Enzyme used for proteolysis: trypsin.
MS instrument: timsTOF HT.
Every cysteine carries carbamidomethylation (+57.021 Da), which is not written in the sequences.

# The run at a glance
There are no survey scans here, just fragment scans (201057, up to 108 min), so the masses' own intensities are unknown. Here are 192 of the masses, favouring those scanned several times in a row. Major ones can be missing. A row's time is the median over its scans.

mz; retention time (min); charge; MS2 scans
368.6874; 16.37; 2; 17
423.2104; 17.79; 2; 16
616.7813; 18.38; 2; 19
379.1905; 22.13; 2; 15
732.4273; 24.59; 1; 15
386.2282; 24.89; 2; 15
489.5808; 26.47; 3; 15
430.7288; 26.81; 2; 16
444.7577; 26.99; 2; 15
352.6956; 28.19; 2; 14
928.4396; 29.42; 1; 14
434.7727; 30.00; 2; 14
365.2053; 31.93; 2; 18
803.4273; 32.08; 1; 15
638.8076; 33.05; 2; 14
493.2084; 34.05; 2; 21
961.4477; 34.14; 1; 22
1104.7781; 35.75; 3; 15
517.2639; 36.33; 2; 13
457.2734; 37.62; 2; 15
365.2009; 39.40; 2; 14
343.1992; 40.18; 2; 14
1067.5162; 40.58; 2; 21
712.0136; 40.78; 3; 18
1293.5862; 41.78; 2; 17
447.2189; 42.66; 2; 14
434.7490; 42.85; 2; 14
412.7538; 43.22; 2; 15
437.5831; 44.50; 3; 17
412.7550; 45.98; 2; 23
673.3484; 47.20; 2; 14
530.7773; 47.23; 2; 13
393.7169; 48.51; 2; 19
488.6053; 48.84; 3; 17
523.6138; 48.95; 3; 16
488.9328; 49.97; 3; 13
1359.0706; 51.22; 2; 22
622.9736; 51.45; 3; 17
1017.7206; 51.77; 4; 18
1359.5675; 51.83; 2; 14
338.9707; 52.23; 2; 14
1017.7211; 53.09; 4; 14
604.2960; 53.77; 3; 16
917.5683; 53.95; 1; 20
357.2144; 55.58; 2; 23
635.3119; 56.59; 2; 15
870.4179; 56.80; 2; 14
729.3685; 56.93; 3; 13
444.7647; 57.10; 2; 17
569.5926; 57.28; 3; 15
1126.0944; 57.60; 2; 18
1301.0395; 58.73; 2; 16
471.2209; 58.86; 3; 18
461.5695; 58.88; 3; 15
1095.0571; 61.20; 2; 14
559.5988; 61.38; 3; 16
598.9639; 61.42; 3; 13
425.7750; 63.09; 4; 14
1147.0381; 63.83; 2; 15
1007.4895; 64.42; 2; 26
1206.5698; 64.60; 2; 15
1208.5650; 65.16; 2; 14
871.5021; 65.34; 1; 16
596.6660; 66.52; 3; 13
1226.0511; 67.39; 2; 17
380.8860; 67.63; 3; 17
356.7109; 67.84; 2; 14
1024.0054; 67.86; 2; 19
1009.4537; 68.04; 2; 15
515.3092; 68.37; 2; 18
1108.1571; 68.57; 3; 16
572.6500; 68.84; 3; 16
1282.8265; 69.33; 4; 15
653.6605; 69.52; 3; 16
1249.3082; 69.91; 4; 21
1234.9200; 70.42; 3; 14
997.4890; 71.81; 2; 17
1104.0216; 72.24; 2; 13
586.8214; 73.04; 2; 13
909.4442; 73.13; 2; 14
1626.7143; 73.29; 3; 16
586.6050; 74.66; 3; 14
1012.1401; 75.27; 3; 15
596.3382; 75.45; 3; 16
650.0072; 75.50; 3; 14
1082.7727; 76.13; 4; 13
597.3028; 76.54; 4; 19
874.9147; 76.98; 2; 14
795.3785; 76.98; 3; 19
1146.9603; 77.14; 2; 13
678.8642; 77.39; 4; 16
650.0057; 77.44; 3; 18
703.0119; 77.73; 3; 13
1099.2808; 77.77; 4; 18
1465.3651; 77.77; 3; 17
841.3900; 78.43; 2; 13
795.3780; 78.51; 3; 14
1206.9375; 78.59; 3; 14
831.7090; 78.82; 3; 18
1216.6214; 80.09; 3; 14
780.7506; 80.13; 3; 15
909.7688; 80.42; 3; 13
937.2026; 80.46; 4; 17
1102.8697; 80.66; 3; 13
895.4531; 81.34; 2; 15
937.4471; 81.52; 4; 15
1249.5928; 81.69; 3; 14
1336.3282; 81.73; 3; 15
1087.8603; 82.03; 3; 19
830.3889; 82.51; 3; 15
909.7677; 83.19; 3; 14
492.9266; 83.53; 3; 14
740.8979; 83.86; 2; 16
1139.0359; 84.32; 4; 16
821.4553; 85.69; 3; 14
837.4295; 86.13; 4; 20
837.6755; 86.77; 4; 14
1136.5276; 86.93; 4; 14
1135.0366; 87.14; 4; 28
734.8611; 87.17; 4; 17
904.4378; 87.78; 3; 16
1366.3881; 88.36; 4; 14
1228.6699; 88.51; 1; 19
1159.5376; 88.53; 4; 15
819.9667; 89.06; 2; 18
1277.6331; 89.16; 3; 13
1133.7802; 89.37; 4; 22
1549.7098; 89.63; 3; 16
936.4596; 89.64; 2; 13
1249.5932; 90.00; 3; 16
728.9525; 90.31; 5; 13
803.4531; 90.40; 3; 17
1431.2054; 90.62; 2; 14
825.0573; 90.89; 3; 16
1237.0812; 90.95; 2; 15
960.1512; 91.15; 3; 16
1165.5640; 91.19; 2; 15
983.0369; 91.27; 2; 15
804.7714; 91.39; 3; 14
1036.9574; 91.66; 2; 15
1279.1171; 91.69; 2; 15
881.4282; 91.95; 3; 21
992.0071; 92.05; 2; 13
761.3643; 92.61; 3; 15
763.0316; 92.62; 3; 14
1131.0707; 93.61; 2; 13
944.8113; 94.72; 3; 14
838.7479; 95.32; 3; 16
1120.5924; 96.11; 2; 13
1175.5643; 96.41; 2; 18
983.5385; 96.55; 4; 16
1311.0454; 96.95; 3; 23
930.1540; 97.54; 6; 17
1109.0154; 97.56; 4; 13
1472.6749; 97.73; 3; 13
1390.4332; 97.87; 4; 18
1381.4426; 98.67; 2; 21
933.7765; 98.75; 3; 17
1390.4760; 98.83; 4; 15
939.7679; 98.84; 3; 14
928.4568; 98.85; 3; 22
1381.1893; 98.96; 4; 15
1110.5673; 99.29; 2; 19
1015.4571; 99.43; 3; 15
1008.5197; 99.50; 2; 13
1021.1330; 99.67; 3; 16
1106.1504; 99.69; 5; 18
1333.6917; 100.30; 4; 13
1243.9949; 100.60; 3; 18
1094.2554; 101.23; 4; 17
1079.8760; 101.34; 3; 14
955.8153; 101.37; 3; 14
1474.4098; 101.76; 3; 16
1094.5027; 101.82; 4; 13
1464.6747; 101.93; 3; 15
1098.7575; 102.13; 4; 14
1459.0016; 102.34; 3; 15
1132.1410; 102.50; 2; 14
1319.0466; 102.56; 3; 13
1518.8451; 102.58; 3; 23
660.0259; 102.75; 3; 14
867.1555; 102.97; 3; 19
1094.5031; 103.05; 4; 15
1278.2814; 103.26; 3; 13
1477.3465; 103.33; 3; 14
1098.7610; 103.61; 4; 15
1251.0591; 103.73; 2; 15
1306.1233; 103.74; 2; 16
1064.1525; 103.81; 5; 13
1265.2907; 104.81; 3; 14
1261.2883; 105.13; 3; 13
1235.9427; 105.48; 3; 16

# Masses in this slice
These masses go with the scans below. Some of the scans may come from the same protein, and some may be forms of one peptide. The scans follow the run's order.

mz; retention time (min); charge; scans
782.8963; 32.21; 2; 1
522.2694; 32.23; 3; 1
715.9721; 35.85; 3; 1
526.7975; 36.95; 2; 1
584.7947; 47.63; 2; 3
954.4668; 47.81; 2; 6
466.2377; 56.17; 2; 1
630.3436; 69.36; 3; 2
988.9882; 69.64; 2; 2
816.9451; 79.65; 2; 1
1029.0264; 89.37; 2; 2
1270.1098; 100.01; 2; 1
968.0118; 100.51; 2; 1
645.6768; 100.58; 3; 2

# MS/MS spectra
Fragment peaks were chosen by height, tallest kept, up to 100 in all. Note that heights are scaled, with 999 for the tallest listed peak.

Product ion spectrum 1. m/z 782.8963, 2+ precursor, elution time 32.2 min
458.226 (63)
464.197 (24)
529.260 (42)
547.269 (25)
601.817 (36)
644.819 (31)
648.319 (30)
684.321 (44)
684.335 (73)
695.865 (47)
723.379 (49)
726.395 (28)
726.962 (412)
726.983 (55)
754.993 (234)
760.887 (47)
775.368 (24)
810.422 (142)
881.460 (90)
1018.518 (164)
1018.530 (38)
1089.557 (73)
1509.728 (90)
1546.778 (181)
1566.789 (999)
Matches:
* SSSTLAHASSTTSLSK (confidence 0.90)
Ions assigned: 810.42 is y8, 881.46 is y9, 1018.52 is y10, 1089.56 is y11, 601.82 is y12(2+), 695.87 is y14(2+), 547.27 is b6, 684.34 is b7, 458.23 is b5-H2O, 529.26 is b6-H2O

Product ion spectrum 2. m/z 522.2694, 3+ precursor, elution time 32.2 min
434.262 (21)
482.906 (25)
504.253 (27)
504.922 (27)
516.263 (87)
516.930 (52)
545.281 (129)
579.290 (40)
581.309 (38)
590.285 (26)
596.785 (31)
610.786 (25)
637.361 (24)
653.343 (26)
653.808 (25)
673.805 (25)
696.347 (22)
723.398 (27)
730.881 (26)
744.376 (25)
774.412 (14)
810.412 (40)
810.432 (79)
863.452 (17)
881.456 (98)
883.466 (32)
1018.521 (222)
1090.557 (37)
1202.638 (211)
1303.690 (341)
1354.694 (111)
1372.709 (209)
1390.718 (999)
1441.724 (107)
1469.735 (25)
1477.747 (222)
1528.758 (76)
The same neutral mass as scan 1, in a different charge state and at about the same time. Shared peaks include scan 1's y8, y9 and y10.
Matches:
* SSSTLAHASSTTSLSK (confidence 0.99)
Ions assigned: 434.26 is y4, 723.40 is y7, 810.41 is y8, 881.46 is y9, 1018.52 is y10, 545.28 is y11(2+), 1202.64 is y12, 1303.69 is y13, 1390.72 is y14, 1477.75 is y15, 863.45 is y9-H2O, 1372.71 is y14-H2O, 516.26 is prec-H2O(3+)

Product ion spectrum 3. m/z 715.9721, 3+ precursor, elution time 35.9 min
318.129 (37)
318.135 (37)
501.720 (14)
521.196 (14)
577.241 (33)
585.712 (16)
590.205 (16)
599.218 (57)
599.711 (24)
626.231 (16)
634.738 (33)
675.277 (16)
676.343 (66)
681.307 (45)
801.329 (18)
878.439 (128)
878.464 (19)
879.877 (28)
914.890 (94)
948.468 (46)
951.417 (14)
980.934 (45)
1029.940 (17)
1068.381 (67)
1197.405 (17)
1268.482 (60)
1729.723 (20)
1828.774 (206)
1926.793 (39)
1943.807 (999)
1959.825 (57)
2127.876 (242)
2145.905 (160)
Matches:
* ADDEEDHGQAEAPVHQVDPS (confidence 0.90)
Ions assigned: 318.13 is y3, 878.44 is y8, 1959.83 is y18, 1068.38 is b10, 599.22 is b11(2+), 1268.48 is b12, 634.74 is b12(2+), 801.33 is b15(2+), 1729.72 is b16, 1828.77 is b17, 914.89 is b17(2+), 1943.81 is b18, 626.23 is b12-NH3(2+), 1926.79 is b18-NH3, 2145.91 is prec, 676.34 is internal PVHQVD

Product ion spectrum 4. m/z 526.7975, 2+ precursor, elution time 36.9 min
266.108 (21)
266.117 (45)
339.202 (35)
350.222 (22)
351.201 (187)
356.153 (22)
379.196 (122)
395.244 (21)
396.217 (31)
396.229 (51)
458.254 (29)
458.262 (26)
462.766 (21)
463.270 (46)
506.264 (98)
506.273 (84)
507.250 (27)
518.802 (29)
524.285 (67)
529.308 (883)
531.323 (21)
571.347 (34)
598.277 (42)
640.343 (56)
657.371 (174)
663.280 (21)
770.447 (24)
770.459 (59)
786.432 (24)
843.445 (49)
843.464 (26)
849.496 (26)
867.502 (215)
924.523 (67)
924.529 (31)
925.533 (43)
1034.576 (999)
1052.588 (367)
Matches:
* QGPLQPVASR (confidence 0.99)
Ions assigned: 529.31 is y5, 657.37 is y6, 770.45 is y7, 867.50 is y8, 924.53 is y9, 462.77 is y9(2+), 396.23 is b4, 524.29 is b5, 640.34 is y6-NH3, 849.50 is y8-H2O, 266.12 is b3-NH3, 379.20 is b4-NH3, 506.27 is b5-H2O, 507.25 is b5-NH3, 1052.59 is prec, 339.20 is internal PLQ

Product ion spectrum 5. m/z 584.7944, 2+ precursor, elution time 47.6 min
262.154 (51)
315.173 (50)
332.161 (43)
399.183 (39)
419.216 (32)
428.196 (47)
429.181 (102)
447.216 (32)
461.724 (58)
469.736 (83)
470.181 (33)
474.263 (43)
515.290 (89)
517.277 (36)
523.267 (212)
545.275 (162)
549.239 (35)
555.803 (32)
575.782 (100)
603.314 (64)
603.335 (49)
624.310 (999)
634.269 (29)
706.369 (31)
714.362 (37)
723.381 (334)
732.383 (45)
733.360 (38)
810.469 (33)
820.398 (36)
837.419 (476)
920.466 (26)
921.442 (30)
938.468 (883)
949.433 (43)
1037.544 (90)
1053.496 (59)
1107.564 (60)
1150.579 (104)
Matches:
* MVTNVTNFSR (confidence 0.99)
Ions assigned: 262.15 is y2, 523.27 is y4, 624.31 is y5, 723.38 is y6, 837.42 is y7, 419.22 is y7(2+), 938.47 is y8, 469.74 is y8(2+), 1037.54 is y9, 332.16 is b3, 545.28 is b5, 820.40 is y7-NH3, 920.47 is y8-H2O, 921.44 is y8-NH3, 428.20 is b4-H2O, 429.18 is b4-NH3, 517.28 is a5, 575.78 is prec-H2O(2+)

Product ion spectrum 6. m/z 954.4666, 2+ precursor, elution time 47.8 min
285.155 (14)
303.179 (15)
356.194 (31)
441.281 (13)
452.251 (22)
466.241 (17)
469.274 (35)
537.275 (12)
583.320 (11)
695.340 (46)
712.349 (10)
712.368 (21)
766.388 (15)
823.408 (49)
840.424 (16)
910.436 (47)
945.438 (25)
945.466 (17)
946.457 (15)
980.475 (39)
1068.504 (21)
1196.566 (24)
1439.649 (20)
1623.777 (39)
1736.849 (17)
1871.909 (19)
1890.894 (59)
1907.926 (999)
Matches:
* NGIAINEQSASGAGTAYAGR (confidence 0.99)
Ions assigned: 303.18 is y3, 466.24 is y4, 537.28 is y5, 695.34 is y7, 766.39 is y8, 823.41 is y9, 910.44 is y10, 1068.50 is y12, 1196.57 is y13, 1439.65 is y15, 1623.78 is y17, 1736.85 is y18, 285.16 is b3, 356.19 is b4, 469.27 is b5, 583.32 is b6, 712.37 is b7, 840.42 is b8, 452.25 is b5-NH3, 980.48 is b10-H2O, 441.28 is a5, 945.47 is prec-H2O(2+), 1907.93 is prec

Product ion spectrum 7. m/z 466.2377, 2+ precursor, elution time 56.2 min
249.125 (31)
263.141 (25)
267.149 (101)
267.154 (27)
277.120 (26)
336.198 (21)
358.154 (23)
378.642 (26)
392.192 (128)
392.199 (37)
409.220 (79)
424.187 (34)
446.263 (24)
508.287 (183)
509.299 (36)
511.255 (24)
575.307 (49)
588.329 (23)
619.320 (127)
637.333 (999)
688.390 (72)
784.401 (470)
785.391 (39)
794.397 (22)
Matches:
* FFEVYAR (confidence 0.99)
Ions assigned: 409.22 is y3, 508.29 is y4, 637.33 is y5, 784.40 is y6, 424.19 is b3, 392.19 is y3-NH3, 619.32 is y5-H2O, 267.15 is a2, 249.13 is internal FE-CO, 263.14 is internal VY, 277.12 is internal FE

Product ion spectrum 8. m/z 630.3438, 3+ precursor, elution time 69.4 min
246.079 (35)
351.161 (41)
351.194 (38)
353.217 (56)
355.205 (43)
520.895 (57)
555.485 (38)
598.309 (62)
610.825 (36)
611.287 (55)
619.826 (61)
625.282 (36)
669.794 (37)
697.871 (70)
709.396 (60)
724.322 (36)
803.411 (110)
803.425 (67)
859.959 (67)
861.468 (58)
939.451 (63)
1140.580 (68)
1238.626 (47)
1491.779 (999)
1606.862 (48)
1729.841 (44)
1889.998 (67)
Matches:
* GILNPGVVLSDDPQSHLK (confidence 0.90)
Ions assigned: 709.40 is y6, 355.21 is y6(2+), 939.45 is y8, 1238.63 is y11, 619.83 is y11(2+), 697.87 is y13(2+), 1491.78 is y14, 803.41 is y15(2+), 859.96 is y16(2+), 610.83 is y11-H2O(2+), 353.22 is internal PGVV

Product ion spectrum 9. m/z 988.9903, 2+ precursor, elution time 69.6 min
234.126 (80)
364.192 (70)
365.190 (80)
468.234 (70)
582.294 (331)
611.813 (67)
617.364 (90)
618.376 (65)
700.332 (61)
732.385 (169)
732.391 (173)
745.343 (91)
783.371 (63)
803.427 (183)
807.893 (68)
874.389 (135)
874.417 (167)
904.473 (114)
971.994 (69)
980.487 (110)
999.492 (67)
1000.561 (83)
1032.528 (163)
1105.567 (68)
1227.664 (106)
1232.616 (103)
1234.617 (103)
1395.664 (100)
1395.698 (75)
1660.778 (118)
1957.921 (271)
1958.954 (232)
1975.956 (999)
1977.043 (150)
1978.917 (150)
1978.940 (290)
Matches:
* SLYAFYEAQTADSAAQIK (confidence 0.99)
Ions assigned: 617.36 is y6, 732.39 is y7, 803.43 is y8, 904.47 is y9, 1032.53 is y10, 1232.62 is y12, 1395.66 is y13, 364.19 is b3, 582.29 is b5, 874.39 is b7, 980.49 is prec-NH3(2+)

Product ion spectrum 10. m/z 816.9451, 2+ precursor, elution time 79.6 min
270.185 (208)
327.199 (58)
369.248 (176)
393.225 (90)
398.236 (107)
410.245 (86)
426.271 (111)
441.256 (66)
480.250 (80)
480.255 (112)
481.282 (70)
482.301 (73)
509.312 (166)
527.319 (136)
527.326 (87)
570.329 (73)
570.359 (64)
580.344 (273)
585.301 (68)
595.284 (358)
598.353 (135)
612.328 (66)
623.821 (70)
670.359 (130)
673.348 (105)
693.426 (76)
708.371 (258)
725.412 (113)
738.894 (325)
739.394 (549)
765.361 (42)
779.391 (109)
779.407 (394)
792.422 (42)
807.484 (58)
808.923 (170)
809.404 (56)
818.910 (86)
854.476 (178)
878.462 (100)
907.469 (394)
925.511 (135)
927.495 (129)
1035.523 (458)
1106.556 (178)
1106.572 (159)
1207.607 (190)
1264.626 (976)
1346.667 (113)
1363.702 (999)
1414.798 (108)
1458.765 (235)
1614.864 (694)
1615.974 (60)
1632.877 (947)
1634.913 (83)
Matches:
* GVLVGTAQQALDSFAR (confidence 0.99)
Ions assigned: 393.23 is y3, 480.26 is y4, 595.28 is y5, 708.37 is y6, 779.41 is y7, 907.47 is y8, 1035.52 is y9, 1106.56 is y10, 1207.61 is y11, 1264.63 is y12, 1363.70 is y13, 738.89 is y14(2+), 270.19 is b3, 369.25 is b4, 426.27 is b5, 527.32 is b6, 598.35 is b7, 854.48 is b9, 925.51 is b10, 1458.77 is b15, 623.82 is y12-H2O(2+), 1346.67 is y13-NH3, 673.35 is y13-H2O(2+), 509.31 is b6-H2O, 580.34 is b7-H2O, 570.36 is a7, 1632.88 is prec, 739.39 is y14(2+) isotope

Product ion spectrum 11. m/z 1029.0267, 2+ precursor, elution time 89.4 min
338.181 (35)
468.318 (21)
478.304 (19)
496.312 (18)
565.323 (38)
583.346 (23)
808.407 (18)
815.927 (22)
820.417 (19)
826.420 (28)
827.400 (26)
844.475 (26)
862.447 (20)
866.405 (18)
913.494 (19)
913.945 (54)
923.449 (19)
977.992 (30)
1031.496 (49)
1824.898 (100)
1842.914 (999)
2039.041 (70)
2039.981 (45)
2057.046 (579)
Matches:
* TIPLASDQSLGFDFNIYR (confidence 0.90)
Ions assigned: 338.18 is y2, 827.40 is y6, 1031.50 is y8, 1842.91 is y16, 496.31 is b5, 583.35 is b6, 826.42 is b8, 1824.90 is y16-H2O, 478.30 is b5-H2O, 565.32 is b6-H2O, 808.41 is b8-H2O, 468.32 is a5

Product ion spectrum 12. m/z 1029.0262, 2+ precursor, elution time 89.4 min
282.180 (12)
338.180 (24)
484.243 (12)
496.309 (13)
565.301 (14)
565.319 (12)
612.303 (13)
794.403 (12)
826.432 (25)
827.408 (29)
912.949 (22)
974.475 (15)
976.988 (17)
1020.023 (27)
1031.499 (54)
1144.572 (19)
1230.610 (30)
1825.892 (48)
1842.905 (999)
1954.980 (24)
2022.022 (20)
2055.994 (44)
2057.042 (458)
The same precursor as scan 11 and at about the same time. Shared peaks include that scan's b5, b8, y2, y6, y8 and y16.
Matches:
* TIPLASDQSLGFDFNIYR (confidence 0.99)
Ions assigned: 338.18 is y2, 565.30 is y4, 827.41 is y6, 974.48 is y7, 1031.50 is y8, 1144.57 is y9, 1842.91 is y16, 496.31 is b5, 826.43 is b8, 1825.89 is y16-NH3, 912.95 is y16-H2O(2+), 1020.02 is prec-H2O(2+), 2057.04 is prec, 282.18 is internal PLA, 484.24 is internal PLASD, 612.30 is internal PLASDQ

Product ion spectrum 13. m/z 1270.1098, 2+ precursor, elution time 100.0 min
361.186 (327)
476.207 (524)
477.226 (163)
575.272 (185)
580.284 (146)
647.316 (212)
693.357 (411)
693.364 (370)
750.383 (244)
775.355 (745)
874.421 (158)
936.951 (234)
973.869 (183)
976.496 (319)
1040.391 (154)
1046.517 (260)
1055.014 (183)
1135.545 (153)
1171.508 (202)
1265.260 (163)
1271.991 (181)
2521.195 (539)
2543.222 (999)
Matches:
* FVADFIGQCNLLDATVEAVDGER (confidence 0.90)
Ions assigned: 361.19 is y3, 476.21 is y4, 575.27 is y5, 775.36 is y7, 874.42 is y8, 1046.52 is y10, 580.28 is b5, 693.36 is b6, 750.38 is b7

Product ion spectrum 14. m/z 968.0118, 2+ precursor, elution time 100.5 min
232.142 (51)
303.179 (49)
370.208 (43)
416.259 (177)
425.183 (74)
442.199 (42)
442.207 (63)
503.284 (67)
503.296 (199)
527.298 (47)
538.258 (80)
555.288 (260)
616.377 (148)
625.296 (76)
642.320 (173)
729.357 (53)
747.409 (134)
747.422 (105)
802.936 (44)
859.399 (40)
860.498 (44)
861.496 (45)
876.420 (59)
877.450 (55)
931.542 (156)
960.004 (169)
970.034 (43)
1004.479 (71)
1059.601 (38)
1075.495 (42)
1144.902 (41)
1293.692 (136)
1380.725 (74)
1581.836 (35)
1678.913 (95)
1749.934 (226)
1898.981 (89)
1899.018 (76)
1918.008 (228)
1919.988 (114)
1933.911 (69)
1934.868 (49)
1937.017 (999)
Matches:
* GQAGQLSSFQALMLSLAGR (confidence 0.99)
Ions assigned: 232.14 is y2, 303.18 is y3, 416.26 is y4, 503.30 is y5, 616.38 is y6, 747.42 is y7, 860.50 is y8, 931.54 is y9, 1059.60 is y10, 1293.69 is y12, 1380.73 is y13, 747.41 is y14(2+), 1678.91 is y16, 1749.93 is y17, 442.21 is b5, 555.29 is b6, 642.32 is b7, 729.36 is b8, 876.42 is b9, 1004.48 is b10, 802.94 is y15-NH3(2+), 425.18 is b5-NH3, 538.26 is b6-NH3, 625.30 is b7-NH3, 859.40 is b9-NH3, 370.21 is internal AGQL, 861.50 is y8 isotope

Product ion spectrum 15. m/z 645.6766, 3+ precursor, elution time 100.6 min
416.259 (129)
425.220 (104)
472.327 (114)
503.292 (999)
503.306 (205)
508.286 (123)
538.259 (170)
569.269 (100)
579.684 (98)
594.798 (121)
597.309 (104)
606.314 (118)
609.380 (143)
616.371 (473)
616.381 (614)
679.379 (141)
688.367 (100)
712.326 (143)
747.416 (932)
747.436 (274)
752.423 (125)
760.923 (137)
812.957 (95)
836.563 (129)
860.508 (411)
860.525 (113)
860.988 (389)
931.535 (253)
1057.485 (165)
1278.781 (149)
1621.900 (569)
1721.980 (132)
Same neutral mass as scan 14, at another charge and at about the same time. Shared peaks include that scan's y4, y5, y6, y7, y8 and y9.
Matches:
* GQAGQLSSFQALMLSLAGR (confidence 0.90)
Ions assigned: 416.26 is y4, 503.29 is y5, 616.38 is y6, 747.42 is y7, 860.51 is y8, 931.54 is y9, 1621.90 is y15, 538.26 is b6-NH3, 712.33 is b8-NH3, 1057.49 is b11-H2O

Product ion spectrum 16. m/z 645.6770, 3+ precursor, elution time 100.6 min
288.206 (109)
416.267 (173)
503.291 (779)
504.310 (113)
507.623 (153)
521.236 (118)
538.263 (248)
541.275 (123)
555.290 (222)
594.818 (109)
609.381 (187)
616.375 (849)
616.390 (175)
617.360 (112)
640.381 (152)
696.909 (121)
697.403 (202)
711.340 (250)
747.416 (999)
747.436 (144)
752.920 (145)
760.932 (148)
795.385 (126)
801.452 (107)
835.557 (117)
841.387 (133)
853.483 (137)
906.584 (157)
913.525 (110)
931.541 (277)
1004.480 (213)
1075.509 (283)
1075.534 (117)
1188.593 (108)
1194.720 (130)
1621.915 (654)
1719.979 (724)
The same neutral mass as scan 14, in a different charge state and at about the same time. Shared peaks include scan 14's b6, b10, y4, y5, y6, y7 and y9.
Matches:
* GQAGQLSSFQALMLSLAGR (confidence 0.90)
Ions assigned: 416.27 is y4, 503.29 is y5, 616.38 is y6, 747.42 is y7, 931.54 is y9, 555.29 is b6, 1004.48 is b10, 1075.51 is b11, 1188.59 is b12, 913.53 is y9-H2O, 538.26 is b6-NH3, 711.34 is b8-H2O

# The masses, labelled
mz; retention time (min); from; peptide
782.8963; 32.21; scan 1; SSSTLAHASSTTSLSK
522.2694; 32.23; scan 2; SSSTLAHASSTTSLSK
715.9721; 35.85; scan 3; ADDEEDHGQAEAPVHQVDPS
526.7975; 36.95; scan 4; QGPLQPVASR
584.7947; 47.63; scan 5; MVTNVTNFSR
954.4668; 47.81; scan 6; NGIAINEQSASGAGTAYAGR
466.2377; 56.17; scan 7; FFEVYAR
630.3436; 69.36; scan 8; GILNPGVVLSDDPQSHLK
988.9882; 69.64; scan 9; SLYAFYEAQTADSAAQIK
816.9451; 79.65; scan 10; GVLVGTAQQALDSFAR
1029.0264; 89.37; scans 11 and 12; TIPLASDQSLGFDFNIYR
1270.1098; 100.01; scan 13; FVADFIGQCNLLDATVEAVDGER
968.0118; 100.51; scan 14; GQAGQLSSFQALMLSLAGR
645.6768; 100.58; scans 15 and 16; GQAGQLSSFQALMLSLAGR